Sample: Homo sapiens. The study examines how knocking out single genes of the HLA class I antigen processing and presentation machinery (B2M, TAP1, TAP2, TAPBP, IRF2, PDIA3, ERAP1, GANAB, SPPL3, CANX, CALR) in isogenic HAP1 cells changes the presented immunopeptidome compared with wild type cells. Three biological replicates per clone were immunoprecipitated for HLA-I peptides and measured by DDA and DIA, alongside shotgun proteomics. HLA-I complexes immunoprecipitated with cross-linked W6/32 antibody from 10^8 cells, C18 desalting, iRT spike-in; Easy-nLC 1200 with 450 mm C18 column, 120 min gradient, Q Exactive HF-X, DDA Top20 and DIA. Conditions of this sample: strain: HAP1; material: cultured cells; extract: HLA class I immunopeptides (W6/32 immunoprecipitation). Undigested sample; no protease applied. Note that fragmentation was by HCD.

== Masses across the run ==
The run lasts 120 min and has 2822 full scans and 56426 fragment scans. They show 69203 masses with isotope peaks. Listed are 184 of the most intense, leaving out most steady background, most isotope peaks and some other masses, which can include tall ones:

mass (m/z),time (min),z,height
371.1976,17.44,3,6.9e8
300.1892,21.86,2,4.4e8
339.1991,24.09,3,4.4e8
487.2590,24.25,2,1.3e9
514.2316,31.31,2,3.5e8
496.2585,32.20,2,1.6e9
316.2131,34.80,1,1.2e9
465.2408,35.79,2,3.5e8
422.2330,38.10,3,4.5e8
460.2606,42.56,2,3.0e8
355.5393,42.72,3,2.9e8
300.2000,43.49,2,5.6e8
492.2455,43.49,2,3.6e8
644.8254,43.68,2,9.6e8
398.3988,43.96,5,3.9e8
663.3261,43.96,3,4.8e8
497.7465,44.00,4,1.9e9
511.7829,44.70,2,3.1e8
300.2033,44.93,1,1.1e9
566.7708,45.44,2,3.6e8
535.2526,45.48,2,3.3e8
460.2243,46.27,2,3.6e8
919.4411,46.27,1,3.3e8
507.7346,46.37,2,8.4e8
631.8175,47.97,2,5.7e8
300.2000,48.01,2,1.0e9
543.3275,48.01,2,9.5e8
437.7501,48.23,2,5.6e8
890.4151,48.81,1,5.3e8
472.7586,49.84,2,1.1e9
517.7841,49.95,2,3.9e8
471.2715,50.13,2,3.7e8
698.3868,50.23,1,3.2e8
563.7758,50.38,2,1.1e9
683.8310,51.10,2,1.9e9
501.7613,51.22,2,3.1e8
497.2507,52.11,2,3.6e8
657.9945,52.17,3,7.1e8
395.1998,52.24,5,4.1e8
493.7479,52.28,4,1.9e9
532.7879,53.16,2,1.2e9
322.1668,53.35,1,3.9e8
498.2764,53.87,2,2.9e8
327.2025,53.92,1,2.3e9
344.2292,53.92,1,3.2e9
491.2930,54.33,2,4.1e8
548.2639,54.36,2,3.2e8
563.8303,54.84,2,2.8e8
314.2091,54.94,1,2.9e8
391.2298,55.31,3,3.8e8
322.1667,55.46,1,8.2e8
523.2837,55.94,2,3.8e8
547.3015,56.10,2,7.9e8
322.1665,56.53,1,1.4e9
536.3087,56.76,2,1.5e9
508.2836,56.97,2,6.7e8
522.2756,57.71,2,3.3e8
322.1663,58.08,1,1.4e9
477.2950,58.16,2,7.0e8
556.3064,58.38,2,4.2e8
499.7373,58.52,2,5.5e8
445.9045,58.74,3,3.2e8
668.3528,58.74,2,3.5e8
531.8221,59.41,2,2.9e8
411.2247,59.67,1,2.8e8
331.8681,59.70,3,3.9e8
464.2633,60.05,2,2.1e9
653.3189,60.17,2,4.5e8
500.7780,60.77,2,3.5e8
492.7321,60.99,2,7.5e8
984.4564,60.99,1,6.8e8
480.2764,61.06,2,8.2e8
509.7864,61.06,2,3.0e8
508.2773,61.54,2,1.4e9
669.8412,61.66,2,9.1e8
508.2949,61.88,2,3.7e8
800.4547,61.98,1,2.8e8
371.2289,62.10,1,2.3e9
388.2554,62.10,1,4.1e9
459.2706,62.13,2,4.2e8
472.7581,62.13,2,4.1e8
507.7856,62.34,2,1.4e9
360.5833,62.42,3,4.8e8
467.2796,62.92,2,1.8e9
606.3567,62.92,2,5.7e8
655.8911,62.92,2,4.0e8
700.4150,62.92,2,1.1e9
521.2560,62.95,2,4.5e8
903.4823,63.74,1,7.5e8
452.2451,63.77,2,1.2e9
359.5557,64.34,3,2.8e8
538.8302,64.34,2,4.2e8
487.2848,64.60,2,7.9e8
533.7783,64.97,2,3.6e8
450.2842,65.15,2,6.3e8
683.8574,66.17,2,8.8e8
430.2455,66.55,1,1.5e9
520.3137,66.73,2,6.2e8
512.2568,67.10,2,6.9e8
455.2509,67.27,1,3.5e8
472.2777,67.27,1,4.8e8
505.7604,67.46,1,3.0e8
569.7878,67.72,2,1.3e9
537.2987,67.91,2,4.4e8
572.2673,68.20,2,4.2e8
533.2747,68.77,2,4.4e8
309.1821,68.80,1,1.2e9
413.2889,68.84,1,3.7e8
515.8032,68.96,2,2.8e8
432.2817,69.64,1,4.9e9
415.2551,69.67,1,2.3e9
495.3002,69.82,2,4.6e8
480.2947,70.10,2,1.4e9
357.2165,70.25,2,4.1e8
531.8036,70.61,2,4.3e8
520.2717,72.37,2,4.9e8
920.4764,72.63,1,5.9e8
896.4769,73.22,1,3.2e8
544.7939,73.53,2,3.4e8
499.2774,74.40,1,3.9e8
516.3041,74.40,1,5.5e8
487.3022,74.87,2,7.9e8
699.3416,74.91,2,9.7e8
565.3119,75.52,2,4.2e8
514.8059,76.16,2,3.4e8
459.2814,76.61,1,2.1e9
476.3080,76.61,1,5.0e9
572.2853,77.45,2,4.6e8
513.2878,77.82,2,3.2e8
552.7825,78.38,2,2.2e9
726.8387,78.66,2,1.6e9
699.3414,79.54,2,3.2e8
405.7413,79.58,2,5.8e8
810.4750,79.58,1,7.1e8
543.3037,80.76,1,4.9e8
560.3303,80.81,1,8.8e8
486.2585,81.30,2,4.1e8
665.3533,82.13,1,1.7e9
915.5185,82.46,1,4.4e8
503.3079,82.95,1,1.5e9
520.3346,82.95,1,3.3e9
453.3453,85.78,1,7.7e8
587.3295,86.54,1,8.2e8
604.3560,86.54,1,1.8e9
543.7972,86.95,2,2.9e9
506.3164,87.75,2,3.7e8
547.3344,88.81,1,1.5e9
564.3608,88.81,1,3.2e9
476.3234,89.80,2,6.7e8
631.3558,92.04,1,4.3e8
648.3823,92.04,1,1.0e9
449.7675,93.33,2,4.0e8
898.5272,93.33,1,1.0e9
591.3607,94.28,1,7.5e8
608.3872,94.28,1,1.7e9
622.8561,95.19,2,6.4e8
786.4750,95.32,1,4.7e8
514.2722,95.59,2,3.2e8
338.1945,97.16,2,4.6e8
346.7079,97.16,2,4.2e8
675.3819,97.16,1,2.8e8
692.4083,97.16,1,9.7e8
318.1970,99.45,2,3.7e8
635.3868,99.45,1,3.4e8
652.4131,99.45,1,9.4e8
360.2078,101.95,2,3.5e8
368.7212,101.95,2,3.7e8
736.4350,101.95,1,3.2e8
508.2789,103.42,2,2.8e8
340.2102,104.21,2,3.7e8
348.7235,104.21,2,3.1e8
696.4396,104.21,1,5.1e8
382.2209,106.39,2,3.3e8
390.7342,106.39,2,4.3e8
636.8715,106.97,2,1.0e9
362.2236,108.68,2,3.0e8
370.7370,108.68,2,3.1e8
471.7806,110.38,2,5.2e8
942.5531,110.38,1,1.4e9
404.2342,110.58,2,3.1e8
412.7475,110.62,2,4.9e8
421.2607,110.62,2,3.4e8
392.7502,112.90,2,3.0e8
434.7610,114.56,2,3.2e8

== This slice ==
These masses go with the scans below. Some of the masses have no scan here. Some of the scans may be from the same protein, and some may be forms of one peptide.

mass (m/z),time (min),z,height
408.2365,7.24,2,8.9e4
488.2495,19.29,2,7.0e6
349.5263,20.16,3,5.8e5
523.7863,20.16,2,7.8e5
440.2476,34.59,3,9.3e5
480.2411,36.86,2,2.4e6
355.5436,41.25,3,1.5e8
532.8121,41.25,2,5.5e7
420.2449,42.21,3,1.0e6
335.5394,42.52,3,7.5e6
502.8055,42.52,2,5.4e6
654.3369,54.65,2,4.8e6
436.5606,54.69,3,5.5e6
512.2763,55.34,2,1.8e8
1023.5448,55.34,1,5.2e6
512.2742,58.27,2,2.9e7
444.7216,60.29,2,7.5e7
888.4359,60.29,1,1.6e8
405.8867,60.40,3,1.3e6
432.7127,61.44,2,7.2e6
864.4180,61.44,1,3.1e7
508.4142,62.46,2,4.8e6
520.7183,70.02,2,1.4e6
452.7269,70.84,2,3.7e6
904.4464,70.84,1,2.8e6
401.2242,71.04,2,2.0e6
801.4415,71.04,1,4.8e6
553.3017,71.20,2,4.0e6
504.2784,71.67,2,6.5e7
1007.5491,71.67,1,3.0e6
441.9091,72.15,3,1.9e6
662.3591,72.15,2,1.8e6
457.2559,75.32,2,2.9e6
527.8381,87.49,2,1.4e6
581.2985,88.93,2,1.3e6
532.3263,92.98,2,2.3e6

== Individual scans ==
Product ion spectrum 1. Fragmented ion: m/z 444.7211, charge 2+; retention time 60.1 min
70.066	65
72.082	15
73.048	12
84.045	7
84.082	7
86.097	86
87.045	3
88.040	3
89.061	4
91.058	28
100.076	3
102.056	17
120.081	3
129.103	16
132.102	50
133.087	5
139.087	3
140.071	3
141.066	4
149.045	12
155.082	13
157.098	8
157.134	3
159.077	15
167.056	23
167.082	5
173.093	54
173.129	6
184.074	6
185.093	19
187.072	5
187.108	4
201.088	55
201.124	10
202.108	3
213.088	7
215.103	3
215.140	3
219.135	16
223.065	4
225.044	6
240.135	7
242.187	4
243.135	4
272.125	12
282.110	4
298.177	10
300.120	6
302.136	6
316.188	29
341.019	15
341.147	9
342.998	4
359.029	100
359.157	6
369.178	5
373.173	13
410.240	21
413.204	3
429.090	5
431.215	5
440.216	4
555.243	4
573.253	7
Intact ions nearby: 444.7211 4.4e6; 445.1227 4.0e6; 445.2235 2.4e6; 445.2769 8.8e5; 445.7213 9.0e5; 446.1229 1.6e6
Explained peaks: imm(P) 70.066; imm(V) 72.082; imm(E-18) 84.045; imm(L/I) 86.097; imm(D) 88.040; imm(E) 102.056; y1 132.102; internal AS-18 141.066; internal PS-28 157.098; internal AS 159.077; internal PS-18 167.082; a2 173.093; internal PS 185.093; internal SV 187.108; b2 201.088; y2-18 201.124; internal DP 213.088; internal VD 215.103; y2 219.135; b3 272.125; internal DPS-18 282.110; y3-18 298.177; internal DPS 300.120; internal SVD 302.136; y3 316.188; b4-18 341.147; b4 359.157; internal ASVD 373.173; y4-18 413.204; y4 431.215; b5-18 440.216; b6-18 555.243; b6 573.253
Potential peptides: {"AEASVDPSL": "firm"}

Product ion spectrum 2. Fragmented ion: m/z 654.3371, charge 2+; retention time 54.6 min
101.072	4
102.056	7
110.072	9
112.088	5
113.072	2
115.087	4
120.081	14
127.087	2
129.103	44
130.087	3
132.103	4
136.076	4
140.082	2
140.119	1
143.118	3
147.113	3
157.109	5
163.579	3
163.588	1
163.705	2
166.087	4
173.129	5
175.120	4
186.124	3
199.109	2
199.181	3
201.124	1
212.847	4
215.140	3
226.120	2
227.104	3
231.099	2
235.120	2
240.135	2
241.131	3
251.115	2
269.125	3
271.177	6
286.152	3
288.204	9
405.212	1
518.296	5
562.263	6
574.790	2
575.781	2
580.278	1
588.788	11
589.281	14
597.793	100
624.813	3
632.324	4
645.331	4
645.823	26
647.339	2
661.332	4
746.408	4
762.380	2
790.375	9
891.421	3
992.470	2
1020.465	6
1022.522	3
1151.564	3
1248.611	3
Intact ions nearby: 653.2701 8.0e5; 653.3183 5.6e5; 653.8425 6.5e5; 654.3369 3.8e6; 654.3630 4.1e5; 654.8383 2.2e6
Explained peaks: imm(E) 102.056; imm(R-17) 112.088; imm(F) 120.081; y1 132.103; b2-17 269.125; y2-17 271.177; b2 286.152; y2 288.204; y4 518.296; b4 562.263; b9-17^2 580.278; b9^2 588.788; precursor-18^2 645.331; precursor-17^2 645.823; y5 647.339; b5 661.332; y6 746.408; a6 762.380; b6 790.375; b7 891.421; a8 992.470; b8 1020.465; y8 1022.522; y9 1151.564
Potential peptides: {"REFEVETERL": "firm"}

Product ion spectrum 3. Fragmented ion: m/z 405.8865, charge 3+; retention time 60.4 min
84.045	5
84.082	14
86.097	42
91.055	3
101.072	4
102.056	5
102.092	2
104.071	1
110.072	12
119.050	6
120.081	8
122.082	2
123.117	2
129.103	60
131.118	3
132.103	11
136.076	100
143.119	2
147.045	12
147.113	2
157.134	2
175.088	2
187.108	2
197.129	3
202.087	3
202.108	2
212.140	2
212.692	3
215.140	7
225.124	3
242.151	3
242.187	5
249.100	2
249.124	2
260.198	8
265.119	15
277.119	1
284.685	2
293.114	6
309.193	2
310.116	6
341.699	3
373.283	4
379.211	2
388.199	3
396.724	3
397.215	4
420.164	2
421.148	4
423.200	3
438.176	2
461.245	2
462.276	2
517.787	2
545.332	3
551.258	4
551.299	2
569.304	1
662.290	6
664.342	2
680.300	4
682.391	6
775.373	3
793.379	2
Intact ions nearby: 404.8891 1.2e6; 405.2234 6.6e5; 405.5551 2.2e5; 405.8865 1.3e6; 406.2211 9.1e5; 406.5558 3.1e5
Explained peaks: imm(E-18) 84.045; imm(K-17) 84.082; imm(L/I) 86.097; imm(Q) 101.072; imm(E) 102.056; imm(H) 110.072; y1 132.103; imm(Y) 136.076; internal IQ 242.151; y2-18 242.187; y2 260.198; a2 265.119; b2 293.114; internal HGD 310.116; y6^2 341.699; y3 373.283; internal IQH 379.211; y7-18^2 396.724; y7-17^2 397.215; internal HGDL 423.200; internal QHGD 438.176; y8^2 462.276; y9-18^2 517.787; y5 545.332; y6 682.391
Potential peptides: {"YEIQHGDLKL": "firm"}

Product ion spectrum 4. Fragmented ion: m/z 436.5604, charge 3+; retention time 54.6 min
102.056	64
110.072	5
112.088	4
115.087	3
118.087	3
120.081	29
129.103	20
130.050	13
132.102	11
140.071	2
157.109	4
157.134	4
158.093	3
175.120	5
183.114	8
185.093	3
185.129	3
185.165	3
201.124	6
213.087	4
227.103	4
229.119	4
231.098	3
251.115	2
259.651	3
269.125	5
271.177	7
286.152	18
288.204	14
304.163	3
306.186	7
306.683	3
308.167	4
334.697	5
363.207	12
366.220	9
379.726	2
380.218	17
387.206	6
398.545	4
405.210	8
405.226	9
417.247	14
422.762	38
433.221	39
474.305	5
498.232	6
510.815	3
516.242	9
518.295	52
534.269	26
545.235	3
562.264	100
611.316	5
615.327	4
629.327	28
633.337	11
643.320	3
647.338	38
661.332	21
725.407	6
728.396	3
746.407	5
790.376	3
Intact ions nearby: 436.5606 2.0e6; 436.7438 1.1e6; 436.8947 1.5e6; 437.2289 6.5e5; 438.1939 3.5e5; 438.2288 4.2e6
Same neutral mass as scan 2, at another charge and at about the same time. The peaks in common include scan 2's b4, b5, b6, y1, y2, y4, y5 and y6.
Explained peaks: imm(E) 102.056; imm(R-17) 112.088; imm(F) 120.081; y1 132.102; internal EV-28 201.124; internal ET-18 213.087; internal EV 229.119; internal ET 231.098; y4^2 259.651; b2-17 269.125; y2-17 271.177; b2 286.152; y2 288.204; a3 405.226; y3 417.247; b3 433.221; internal ETER 516.242; y4 518.295; a4 534.269; b4-17 545.235; b4 562.264; y5-18 629.327; a5 633.337; b5-18 643.320; y5 647.338; b5 661.332; y6-18 728.396; y6 746.407; b6 790.376
Potential peptides: {"REFEVETERL": "firm"}

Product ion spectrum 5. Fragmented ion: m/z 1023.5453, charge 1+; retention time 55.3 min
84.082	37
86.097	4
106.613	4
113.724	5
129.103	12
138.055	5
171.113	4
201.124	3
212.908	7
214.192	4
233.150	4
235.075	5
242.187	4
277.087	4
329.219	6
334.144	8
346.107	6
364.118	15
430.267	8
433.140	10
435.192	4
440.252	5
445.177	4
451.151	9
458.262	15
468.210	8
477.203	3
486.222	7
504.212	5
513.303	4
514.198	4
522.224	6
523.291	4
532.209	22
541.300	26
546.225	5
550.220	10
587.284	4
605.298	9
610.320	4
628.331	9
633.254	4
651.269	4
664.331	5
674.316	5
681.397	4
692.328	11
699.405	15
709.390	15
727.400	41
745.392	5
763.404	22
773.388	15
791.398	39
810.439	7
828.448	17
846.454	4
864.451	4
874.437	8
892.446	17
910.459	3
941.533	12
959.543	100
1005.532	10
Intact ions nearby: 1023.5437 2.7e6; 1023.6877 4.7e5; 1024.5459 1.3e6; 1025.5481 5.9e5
Explained peaks: imm(K-17) 84.082; imm(L/I) 86.097; a2 214.192; y2 233.150; b2 242.187; b3 329.219; internal M(+15.99)SV 334.144; internal SEM(+15.99)-18 346.107; internal SEM(+15.99) 364.118; a4 430.267; internal M(+15.99)SVT 435.192; b4-18 440.252; internal SEM(+15.99)S 451.151; b4 458.262; internal LSEM(+15.99) 477.203; b5-64 541.300; b5-18 587.284; b5 605.298; b6-64 628.331; a6 664.331; b6-18 674.316; b6 692.328; b7-64 727.400; a7 763.404; b7-18 773.388; b7 791.398; b8-64 828.448; a8 864.451; b8-18 874.437; b8 892.446; precursor-64 959.543; precursor-18 1005.532
Potential peptides: {"KLSEM(+15.99)SVTL": "firm"}

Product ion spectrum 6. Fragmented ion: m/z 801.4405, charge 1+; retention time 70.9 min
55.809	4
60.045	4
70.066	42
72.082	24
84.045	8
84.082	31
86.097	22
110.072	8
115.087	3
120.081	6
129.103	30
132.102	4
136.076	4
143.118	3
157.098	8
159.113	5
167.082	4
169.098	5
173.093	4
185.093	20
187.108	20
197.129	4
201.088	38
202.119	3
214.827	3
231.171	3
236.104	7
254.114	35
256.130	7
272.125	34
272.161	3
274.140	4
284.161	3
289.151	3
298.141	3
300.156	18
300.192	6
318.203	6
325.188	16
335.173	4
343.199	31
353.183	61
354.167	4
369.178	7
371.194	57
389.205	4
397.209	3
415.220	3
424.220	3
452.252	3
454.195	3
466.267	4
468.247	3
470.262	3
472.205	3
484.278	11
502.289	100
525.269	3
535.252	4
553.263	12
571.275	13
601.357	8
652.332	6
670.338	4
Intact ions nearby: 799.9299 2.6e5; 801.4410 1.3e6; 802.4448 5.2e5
Explained peaks: imm(S) 60.045; imm(P) 70.066; imm(V) 72.082; imm(E-18) 84.045; imm(L/I) 86.097; y1 132.102; a2 173.093; b2 201.088; y2 231.171; internal PSS-18 254.114; internal SSV-18 256.130; internal PSS 272.125; a3 272.161; internal SSV 274.140; internal VPS 284.161; b3 300.156; y3-18 300.192; y3 318.203; internal VPSS 371.194; b4 397.209; y5-18 484.278; y5 502.289; b6-18 553.263; b6 571.275; y6 601.357; b7-18 652.332; b7 670.338
Potential peptides: {"AEVPSSVI": "good"}

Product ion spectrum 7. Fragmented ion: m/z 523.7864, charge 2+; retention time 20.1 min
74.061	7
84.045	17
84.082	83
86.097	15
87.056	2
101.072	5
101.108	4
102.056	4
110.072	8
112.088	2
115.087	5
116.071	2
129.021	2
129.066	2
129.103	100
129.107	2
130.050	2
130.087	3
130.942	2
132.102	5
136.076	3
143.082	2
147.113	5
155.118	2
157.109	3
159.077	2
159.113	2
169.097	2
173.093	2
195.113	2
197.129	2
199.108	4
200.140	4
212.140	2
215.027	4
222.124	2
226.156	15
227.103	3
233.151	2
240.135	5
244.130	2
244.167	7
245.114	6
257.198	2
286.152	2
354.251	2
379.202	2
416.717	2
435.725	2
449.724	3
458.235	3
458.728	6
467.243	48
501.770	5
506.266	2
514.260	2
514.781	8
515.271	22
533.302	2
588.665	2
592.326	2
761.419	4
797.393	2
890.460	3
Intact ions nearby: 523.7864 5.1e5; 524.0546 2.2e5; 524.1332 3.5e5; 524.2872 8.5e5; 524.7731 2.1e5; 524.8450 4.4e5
Explained peaks: imm(T) 74.061; imm(E-18) 84.045; imm(L/I) 86.097; imm(E) 102.056; imm(R-17) 112.088; y1 132.102; y2 233.151; b2 286.152; b6^2 379.202; b8-17^2 449.724; b8^2 458.235; b4 514.260; precursor-18^2 514.781; precursor-17^2 515.271; y5 533.302; y7 761.419; b7-17 797.393; y8 890.460
Potential peptides: {"REVERSGTL": "firm"}

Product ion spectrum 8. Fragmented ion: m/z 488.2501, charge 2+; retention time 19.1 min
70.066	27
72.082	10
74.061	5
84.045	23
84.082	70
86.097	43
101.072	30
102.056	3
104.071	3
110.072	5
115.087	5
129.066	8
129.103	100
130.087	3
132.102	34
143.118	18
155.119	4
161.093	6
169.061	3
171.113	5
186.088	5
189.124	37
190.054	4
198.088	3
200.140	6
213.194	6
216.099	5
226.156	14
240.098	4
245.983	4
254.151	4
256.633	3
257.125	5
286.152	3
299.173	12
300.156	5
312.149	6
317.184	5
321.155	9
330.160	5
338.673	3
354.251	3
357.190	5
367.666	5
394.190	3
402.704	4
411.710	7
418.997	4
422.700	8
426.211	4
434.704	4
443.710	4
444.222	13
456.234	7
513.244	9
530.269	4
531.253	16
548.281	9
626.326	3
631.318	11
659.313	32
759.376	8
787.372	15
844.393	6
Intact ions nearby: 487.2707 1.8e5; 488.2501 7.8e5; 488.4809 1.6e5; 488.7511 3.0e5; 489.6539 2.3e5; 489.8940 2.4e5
Explained peaks: imm(E-18) 84.045; imm(L/I) 86.097; imm(Q) 101.072; imm(E) 102.056; y1 132.102; y2-18 171.113; y2 189.124; b5-18^2 257.125; b2 286.152; y3-18 299.173; y3-17 300.156; y3 317.184; b6-18^2 321.155; b6^2 330.160; b3 357.190; b7^2 394.190; b8^2 422.700; b4-18 426.211; b4 444.222; b5-18 513.244; b5 531.253; a6 631.318; b6 659.313; a7 759.376; b7 787.372; b8 844.393
Potential peptides: {"REASSQQGL": "firm"}

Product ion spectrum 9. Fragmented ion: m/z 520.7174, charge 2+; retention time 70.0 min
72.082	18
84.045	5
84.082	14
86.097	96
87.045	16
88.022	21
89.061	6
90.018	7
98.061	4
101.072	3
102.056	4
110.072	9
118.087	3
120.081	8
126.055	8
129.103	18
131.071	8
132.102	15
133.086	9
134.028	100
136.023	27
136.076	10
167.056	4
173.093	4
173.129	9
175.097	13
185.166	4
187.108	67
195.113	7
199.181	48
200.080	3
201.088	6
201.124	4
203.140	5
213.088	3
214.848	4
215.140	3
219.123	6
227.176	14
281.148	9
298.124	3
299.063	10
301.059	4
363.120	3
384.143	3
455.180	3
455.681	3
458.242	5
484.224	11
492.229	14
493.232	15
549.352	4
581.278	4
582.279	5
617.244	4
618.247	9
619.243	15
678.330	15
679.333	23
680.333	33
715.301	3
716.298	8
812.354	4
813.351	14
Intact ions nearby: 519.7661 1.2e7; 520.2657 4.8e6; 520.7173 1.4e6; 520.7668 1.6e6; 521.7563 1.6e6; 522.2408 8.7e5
Explained peaks: no assignments
Potential peptides: unassigned

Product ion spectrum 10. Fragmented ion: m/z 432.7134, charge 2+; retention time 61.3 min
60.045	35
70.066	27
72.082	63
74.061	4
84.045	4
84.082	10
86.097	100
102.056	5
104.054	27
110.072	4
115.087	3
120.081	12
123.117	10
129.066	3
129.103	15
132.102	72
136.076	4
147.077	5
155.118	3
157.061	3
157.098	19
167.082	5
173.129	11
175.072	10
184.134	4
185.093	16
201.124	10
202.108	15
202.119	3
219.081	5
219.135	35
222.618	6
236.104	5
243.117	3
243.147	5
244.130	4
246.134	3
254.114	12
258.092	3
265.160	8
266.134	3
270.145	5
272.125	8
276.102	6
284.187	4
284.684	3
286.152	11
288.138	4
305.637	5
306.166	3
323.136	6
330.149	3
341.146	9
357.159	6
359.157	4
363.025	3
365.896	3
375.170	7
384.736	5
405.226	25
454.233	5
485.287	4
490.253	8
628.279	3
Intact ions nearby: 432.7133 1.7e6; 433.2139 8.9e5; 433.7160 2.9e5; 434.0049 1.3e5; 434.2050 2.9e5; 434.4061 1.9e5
Explained peaks: imm(S) 60.045; imm(P) 70.066; imm(V) 72.082; imm(L/I) 86.097; imm(M) 104.054; a2 129.103; y1 132.102; internal SS-28 147.077; internal SS-18 157.061; b2 157.098; internal SP-18 167.082; internal SS 175.072; internal SP 185.093; y2-18 201.124; internal MS 219.081; y2 219.135; internal SPS-18 254.114; internal GMS-18 258.092; internal SPS 272.125; internal GMS 276.102; b3 288.138; y3 306.166; b4-18 357.159; internal SPSS 359.157; b4 375.170; y5 490.253; b7-18 628.279
Potential peptides: {"VGMSPSSSL": "firm"}

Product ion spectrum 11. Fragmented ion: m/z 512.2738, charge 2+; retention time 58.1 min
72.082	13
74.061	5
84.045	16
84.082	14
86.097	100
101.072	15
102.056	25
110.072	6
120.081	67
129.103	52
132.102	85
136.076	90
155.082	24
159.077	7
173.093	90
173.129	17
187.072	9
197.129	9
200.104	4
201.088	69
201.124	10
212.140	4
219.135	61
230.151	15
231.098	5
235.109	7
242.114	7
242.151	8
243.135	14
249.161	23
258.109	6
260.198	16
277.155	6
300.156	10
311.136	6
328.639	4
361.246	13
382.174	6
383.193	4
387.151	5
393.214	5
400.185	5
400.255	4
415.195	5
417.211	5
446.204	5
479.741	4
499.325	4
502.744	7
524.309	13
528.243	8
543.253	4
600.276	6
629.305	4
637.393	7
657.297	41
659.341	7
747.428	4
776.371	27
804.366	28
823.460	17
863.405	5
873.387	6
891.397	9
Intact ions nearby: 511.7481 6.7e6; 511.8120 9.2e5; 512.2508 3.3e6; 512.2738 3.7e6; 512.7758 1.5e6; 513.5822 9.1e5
Explained peaks: imm(T) 74.061; imm(E-18) 84.045; imm(K-17) 84.082; imm(L/I) 86.097; imm(E) 102.056; y1 132.102; imm(Y) 136.076; internal EG-28 159.077; a2 173.093; internal EG 187.072; b2 201.088; internal TK-18 212.140; internal TK 230.151; internal EI 243.135; internal IY-28 249.161; b3 258.109; y2 260.198; internal IY 277.155; internal GEI 300.156; y3 361.246; b4 387.151; internal YTK 393.214; y4 524.309; y5 637.393; y7 823.460
Potential peptides: {"AEGEIYTKL": "firm"}
Looks chimeric with: REEAGGGFSL (2+), giving y2 219.135; b3 415.195; b5 543.253; b6 600.276; b7 657.297; b8 804.366; b9 891.397

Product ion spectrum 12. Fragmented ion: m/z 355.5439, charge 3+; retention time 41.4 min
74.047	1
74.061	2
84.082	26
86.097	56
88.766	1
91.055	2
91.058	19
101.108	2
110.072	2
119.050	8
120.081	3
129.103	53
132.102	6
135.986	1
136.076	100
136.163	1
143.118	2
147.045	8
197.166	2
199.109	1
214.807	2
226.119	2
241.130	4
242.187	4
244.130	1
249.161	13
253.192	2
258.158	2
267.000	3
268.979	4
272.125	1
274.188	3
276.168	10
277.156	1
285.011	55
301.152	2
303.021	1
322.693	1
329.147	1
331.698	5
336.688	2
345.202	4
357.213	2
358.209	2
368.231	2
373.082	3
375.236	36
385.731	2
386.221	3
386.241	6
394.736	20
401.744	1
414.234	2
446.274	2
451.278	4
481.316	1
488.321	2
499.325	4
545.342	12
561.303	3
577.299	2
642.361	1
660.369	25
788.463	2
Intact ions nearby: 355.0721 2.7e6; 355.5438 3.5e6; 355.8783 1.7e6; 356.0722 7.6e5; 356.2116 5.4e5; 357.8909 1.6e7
Explained peaks: imm(T) 74.061; imm(K-17) 84.082; imm(L/I) 86.097; imm(K) 101.108; imm(Y) 136.076; internal IK 242.187; internal KD 244.130; a2 249.161; internal TR 258.158; y2 274.188; b2 277.156; internal KDG 301.152; b6-18^2 336.688; internal IKD 357.213; y3-17 358.209; y3 375.236; y7-18^2 385.731; y7-17^2 386.221; y7^2 394.736; internal IKDG 414.234; y8^2 451.278; y4 488.321; y5 545.342; b5 577.299; y6-18 642.361; y6 660.369; y7 788.463
Potential peptides: {"YIKDGITRV": "firm"}

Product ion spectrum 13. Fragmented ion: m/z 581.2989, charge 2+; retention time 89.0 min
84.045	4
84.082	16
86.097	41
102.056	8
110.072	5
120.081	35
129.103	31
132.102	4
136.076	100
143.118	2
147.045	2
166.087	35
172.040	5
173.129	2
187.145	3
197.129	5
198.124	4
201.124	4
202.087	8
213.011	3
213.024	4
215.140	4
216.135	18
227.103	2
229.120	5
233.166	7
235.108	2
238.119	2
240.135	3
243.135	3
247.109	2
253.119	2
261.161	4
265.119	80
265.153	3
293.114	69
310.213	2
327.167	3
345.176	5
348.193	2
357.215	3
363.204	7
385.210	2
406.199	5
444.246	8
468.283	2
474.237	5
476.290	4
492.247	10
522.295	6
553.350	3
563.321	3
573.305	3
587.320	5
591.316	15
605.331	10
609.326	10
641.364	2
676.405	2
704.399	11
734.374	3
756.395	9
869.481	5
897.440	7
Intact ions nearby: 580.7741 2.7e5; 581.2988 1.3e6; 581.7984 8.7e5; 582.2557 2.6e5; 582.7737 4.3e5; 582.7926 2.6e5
Explained peaks: imm(E-18) 84.045; imm(K-17) 84.082; imm(L/I) 86.097; imm(E) 102.056; imm(F) 120.081; imm(Y) 136.076; y1 166.087; internal SK-18 198.124; internal EV-28 201.124; internal EI-28 215.140; internal SK 216.135; internal EV 229.120; internal IF-28 233.166; internal FS 235.108; internal EI 243.135; internal IF 261.161; a2 265.119; y2 265.153; b2 293.114; internal SKE-18 327.167; internal SKE 345.176; internal IFS 348.193; internal KEV 357.215; internal FSK 363.204; b3 406.199; internal SKEV 444.246; internal IFSK 476.290; internal FSKE 492.247; y4 522.295; y5-18 591.316; y5 609.326; y6 756.395; y7 869.481; b7 897.440
Potential peptides: {"YEIFSKEVF": "firm"}

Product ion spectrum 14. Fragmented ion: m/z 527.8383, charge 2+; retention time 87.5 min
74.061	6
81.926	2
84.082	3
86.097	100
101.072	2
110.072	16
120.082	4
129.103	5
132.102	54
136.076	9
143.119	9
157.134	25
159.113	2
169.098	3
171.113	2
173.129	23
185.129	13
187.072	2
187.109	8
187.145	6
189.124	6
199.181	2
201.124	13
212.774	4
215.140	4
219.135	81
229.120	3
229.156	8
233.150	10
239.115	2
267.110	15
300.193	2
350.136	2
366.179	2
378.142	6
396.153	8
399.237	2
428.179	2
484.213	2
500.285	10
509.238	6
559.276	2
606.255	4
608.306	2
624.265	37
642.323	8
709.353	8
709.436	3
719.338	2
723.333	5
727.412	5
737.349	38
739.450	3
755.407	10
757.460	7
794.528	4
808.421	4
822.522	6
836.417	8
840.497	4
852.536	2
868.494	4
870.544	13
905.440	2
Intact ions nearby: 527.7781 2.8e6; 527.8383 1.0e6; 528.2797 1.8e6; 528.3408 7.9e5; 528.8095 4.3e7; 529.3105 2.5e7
Explained peaks: imm(T) 74.061; imm(L/I) 86.097; y1 132.102; a2 157.134; b2 185.129; y2-18 215.140; y2 233.150; b7 709.436; y7-18 739.450; y7 757.460; a8 794.528; b8 822.522; y8-18 852.536; y8 870.544
Potential peptides: {"ALLSRPALTL": "firm"}

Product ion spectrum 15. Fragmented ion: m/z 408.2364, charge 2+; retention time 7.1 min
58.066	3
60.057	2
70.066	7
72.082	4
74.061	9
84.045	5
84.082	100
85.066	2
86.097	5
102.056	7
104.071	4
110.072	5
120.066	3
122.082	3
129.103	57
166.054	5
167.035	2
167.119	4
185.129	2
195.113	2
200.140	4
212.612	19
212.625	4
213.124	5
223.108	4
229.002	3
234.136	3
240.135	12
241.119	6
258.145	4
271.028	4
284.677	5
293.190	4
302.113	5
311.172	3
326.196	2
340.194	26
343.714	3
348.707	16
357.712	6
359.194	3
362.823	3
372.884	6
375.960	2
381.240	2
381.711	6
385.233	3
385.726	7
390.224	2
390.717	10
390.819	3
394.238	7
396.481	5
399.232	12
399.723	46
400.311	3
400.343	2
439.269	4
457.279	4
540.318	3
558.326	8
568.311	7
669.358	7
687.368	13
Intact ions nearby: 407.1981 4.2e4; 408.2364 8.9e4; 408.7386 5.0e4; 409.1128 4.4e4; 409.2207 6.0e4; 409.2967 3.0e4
Explained peaks: imm(P) 70.066; imm(T) 74.061; imm(E-18) 84.045; imm(K-17) 84.082; imm(E) 102.056; b2-18 240.135; b2-17 241.119; b2 258.145; y4-18 311.172; b3 359.194; precursor-18^2 399.232; precursor-17^2 399.723; y5 457.279; b5-18 540.318; b5 558.326; y7-18 669.358; y7 687.368
Potential peptides: {"KETKAPAA": "firm"}

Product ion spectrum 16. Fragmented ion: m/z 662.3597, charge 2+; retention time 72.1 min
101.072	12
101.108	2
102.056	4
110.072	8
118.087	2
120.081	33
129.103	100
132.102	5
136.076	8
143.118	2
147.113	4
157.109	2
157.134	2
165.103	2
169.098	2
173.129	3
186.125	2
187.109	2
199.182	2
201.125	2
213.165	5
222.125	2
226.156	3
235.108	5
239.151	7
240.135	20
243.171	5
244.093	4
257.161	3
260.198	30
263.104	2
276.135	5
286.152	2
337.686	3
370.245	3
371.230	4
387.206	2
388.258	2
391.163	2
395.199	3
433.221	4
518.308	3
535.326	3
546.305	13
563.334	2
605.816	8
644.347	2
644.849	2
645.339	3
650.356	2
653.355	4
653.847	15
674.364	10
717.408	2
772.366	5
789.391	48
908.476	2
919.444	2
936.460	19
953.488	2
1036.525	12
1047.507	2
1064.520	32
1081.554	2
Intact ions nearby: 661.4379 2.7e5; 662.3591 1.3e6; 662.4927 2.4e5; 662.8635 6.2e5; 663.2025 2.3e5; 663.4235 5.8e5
Explained peaks: imm(Q) 101.072; imm(K) 101.108; imm(E) 102.056; imm(F) 120.081; y1 132.102; internal DF-28 235.108; y2-17 243.171; internal QD 244.093; internal QK 257.161; y2 260.198; internal DF 263.104; internal FQ 276.135; b2 286.152; b5^2 337.686; y3-18 370.245; y3-17 371.230; y3 388.258; internal QDF 391.163; b6^2 395.199; b3 433.221; a4 518.308; y4 535.326; b4 546.305; y5 650.356; precursor-18^2 653.355; precursor-17^2 653.847; b5 674.364; b6-17 772.366; b6 789.391; b7 936.460; a8 1036.525; b8 1064.520
Potential peptides: {"REFIQDFQKL": "firm"}

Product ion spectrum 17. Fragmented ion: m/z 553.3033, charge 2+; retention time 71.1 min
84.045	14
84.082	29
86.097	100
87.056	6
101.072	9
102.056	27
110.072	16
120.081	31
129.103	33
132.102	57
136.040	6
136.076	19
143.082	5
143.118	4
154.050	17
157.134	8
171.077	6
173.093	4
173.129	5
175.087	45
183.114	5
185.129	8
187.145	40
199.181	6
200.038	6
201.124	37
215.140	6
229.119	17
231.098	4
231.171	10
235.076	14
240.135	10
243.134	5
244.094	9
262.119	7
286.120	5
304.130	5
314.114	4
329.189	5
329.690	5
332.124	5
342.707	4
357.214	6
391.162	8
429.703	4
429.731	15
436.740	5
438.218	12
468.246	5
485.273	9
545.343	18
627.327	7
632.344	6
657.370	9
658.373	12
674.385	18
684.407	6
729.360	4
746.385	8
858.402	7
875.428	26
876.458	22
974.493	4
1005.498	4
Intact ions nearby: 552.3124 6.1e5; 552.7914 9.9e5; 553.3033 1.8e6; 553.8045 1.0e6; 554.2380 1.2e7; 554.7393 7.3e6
Explained peaks: imm(E-18) 84.045; imm(K-17) 84.082; imm(L/I) 86.097; imm(N) 87.056; imm(Q) 101.072; imm(E) 102.056; imm(F) 120.081; y1 132.102; y2 231.171; b2-18 240.135; b3 357.214; internal FNE 391.162; b7-17^2 429.703; b7^2 438.218; b4-17 468.246; b4 485.273; b5 632.344; b6-17 729.360; b6 746.385; b7-17 858.402; b7 875.428; b8 974.493
Potential peptides: {"KEVQFNEVL": "firm"}

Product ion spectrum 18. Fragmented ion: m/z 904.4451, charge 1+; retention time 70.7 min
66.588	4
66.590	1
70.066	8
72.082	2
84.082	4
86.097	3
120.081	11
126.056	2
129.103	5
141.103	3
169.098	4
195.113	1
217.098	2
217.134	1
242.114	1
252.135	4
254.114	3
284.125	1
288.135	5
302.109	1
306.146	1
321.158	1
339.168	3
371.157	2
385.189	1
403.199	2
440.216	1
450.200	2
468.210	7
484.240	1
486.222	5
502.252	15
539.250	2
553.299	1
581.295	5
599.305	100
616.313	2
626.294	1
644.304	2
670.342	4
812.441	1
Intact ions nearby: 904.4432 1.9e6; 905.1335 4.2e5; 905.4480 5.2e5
Explained peaks: imm(P) 70.066; imm(L/I) 86.097; imm(F) 120.081; internal AP-28 141.103; internal AP 169.098; internal PP 195.113; internal PGS 242.114; internal PPG 252.135; b3 306.146; internal PPGS 339.168; internal PGSE 371.157; b4-18 385.189; b4 403.199; internal PPGSE 468.210; y5-18 484.240; y5 502.252; y6-18 581.295; y6 599.305; a7 616.313; b7-18 626.294; b7 644.304; y7 670.342
Potential peptides: {"FSAPPGSEL": "firm"}

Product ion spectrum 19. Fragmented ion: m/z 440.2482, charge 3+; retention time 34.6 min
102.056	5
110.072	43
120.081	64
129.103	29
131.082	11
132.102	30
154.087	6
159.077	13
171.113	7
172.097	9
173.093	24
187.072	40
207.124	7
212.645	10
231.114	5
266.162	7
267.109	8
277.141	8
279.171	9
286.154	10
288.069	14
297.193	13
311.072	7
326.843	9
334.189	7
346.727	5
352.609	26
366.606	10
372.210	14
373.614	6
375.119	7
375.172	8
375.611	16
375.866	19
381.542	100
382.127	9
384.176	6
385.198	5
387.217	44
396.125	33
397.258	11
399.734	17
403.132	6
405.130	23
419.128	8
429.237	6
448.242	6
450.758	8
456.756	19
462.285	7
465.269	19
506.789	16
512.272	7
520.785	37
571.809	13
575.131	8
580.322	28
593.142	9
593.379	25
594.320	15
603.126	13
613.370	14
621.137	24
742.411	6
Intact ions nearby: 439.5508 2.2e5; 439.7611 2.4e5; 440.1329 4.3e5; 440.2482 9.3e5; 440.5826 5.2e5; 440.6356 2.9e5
Explained peaks: imm(E) 102.056; imm(F) 120.081; y1 132.102; y2 279.171; b2 286.154; b6^2 399.734; b7-17^2 448.242; b7^2 456.756; b8-17^2 512.272; b8^2 520.785; b9^2 594.320
Potential peptides: {"REIRKDNQFL": "firm"}

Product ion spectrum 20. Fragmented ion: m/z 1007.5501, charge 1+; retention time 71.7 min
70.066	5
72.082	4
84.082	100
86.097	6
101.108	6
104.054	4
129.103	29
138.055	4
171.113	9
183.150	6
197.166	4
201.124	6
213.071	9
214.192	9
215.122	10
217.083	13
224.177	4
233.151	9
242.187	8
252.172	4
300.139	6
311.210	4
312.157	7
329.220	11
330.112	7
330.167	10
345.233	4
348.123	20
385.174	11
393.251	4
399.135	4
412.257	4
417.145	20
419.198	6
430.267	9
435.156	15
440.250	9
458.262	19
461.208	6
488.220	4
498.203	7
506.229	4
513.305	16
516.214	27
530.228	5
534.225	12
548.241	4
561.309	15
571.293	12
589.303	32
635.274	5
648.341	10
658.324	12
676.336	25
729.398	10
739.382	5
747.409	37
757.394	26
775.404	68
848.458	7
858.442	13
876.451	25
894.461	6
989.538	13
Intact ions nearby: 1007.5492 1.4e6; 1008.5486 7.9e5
Relative to scan 5, this peptide measures about 16.00 Da lighter. Recurring here: that scan's b2, b3, b4 and y2. Moved by the same mass: scan 5's b5 to 589.303, b6 to 676.336, b7 to 775.404, b8 to 876.451.
Explained peaks: imm(V) 72.082; imm(K-17) 84.082; imm(L/I) 86.097; a1 101.108; imm(M) 104.054; a2 214.192; y2 233.151; b2 242.187; internal LSE-18 312.157; b3 329.220; internal SEM-18 330.112; internal LSE 330.167; internal SEM 348.123; internal MSVT 419.198; a4 430.267; internal SEMS 435.156; b4-18 440.250; b4 458.262; internal LSEM 461.208; a5 561.309; b5-18 571.293; b5 589.303; a6 648.341; b6-18 658.324; b6 676.336; a7 747.409; b7-18 757.394; b7 775.404; a8 848.458; b8-18 858.442; b8 876.451; precursor-18 989.538
Potential peptides: {"KLSEMSVTL": "firm"}

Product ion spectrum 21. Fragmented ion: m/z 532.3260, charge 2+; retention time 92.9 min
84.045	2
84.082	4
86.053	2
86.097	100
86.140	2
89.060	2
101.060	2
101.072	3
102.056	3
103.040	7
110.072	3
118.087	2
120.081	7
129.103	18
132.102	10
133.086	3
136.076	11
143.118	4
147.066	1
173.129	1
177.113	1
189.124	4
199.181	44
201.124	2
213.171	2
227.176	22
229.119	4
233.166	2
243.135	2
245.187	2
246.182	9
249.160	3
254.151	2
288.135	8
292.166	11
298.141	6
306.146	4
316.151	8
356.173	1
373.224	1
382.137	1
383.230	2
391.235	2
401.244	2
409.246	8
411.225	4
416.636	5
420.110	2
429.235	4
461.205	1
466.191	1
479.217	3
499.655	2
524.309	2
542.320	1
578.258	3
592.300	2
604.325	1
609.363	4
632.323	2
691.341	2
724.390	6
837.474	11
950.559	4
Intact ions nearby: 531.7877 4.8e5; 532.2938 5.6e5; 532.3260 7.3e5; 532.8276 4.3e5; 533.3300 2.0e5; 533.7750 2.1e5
Explained peaks: imm(K-17) 84.082; imm(L/I) 86.097; y1 118.087; imm(Y) 136.076; internal SI-28 173.129; a2 199.181; internal SI 201.124; b2 227.176; internal ID 229.119; y2 246.182; internal YK 292.166; internal IDS-18 298.141; internal IDS 316.151; y3-18 391.235; y3 409.246; internal LIDS 429.235; internal DSIY 479.217; b5-18 524.309; b5 542.320; y5 609.363; y6 724.390; y7 837.474; y8 950.559
Potential peptides: {"ILIDSIYKV": "firm"}

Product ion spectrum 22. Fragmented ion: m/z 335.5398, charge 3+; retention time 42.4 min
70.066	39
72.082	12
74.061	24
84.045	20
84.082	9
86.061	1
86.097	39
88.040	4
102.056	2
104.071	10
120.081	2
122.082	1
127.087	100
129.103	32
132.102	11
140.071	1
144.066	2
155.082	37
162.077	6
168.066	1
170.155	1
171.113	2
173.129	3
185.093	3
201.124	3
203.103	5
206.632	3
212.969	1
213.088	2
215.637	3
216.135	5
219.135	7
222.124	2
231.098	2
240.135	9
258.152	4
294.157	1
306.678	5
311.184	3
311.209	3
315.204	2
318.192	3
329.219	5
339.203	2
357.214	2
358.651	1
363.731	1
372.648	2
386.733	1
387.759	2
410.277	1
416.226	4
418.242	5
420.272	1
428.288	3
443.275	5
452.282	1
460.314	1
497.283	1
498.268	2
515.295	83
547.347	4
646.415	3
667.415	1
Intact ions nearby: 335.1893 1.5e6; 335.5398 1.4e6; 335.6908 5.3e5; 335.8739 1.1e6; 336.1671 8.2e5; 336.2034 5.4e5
Explained peaks: imm(V) 72.082; a1 74.061; imm(E-18) 84.045; imm(K-17) 84.082; imm(L/I) 86.097; imm(E) 102.056; y1 132.102; y2-18 201.124; a2 203.103; b2-18 213.088; y2 219.135; b2 231.098; internal SKI-18 311.209; internal KVS 315.204; internal SKI 329.219; internal EKV-18 339.203; internal EKV 357.214; y7^2 387.759; internal VSKI 428.288; y8-18^2 443.275; y8^2 452.282; y4 460.314; y5 547.347; y6 646.415
Potential peptides: {"TEKVSKISL": "firm"}

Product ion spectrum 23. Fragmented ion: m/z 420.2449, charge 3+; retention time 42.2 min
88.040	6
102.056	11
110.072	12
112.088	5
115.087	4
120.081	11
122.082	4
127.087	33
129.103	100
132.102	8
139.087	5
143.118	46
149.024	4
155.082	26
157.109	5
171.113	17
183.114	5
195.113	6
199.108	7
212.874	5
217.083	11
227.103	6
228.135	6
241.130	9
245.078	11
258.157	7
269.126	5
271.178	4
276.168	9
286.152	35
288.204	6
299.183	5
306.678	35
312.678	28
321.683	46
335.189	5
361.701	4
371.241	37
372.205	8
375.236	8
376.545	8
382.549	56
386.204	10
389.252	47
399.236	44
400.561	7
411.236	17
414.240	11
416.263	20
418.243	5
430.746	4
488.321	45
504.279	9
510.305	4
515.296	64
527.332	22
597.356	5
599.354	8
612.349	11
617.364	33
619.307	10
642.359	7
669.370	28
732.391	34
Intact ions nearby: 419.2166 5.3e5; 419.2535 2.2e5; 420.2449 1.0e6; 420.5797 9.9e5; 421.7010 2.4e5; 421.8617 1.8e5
Explained peaks: imm(D) 88.040; imm(E) 102.056; imm(R-17) 112.088; y1 132.102; a2 258.157; b2-17 269.126; y2-17 271.178; b2 286.152; y2 288.204; b5-18^2 312.678; b5^2 321.683; a3 371.241; b6^2 386.204; y3 389.252; b3 399.236; precursor-18^3 414.240; y7^2 430.746; y4 488.321; b4-17 510.305; b4 527.332; y5-18 599.354; y5 617.364; b5 642.359; y6 732.391
Potential peptides: {"RELKDEVTRL": "firm"}
Looks chimeric with: GLGPPGRSV (2+), giving b2 171.113; b3 228.135; y4 418.243; y5 515.296; y6 612.349; y7 669.370

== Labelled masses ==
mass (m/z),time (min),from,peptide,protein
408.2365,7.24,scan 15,KETKAPAA,PCLO
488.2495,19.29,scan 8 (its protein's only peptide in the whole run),REASSQQGL,CTTN (rests on one peptide)
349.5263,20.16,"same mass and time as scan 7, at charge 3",REVERSGTL,SARM1
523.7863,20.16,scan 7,REVERSGTL,SARM1
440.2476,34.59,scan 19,REIRKDNQFL,NOP14
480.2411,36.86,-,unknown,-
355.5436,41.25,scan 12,YIKDGITRV,KIF1A (or a close relative)
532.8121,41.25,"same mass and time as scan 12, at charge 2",YIKDGITRV,KIF1A (or a close relative)
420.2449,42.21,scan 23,RELKDEVTRL,KIF1A
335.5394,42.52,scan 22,TEKVSKISL,KIF1A (or a close relative)
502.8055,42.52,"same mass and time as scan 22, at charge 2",TEKVSKISL,KIF1A (or a close relative)
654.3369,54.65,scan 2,REFEVETERL,MCC
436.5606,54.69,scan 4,REFEVETERL,MCC
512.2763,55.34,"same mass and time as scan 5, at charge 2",KLSEM(+15.99)SVTL,KIF1A
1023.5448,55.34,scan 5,KLSEM(+15.99)SVTL,KIF1A
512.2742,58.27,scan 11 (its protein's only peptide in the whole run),AEGEIYTKL,EXOC6 (rests on one peptide)
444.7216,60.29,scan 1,AEASVDPSL,UTP3
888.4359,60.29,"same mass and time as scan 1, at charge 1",AEASVDPSL,UTP3
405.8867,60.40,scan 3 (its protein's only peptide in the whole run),YEIQHGDLKL,DNAAF10 (rests on one peptide)
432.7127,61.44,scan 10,VGMSPSSSL,KIF1A
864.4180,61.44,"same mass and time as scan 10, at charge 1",VGMSPSSSL,KIF1A
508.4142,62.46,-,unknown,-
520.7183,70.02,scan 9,unknown,-
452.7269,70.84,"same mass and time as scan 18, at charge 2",FSAPPGSEL,TFPT
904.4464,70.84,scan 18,FSAPPGSEL,TFPT
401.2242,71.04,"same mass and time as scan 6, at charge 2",AEVPSSVI,KIF1A
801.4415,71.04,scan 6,AEVPSSVI,KIF1A
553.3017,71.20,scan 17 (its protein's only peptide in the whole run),KEVQFNEVL,GAS8 (rests on one peptide)
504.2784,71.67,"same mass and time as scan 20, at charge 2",KLSEMSVTL,KIF1A
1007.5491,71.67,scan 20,KLSEMSVTL,KIF1A
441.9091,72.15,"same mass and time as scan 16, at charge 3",REFIQDFQKL,GAPVD1
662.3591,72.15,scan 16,REFIQDFQKL,GAPVD1
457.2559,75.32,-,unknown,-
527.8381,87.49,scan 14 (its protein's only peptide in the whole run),ALLSRPALTL,PLA2G12A (rests on one peptide)
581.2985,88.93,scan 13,YEIFSKEVF,TDG
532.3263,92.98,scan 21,ILIDSIYKV,PLCH1

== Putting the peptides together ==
- Scans 5, 6, 10, 12, 20, 22 and 23: 6 peptides of Kinesin-like protein KIF1A (KIF1A, Q12756). These scans cover residues 238-246, 370-379, 399-407, 510-518, 820-827 and 1480-1488 of its 1690 residues. 2 of the peptides could also come from a close relative.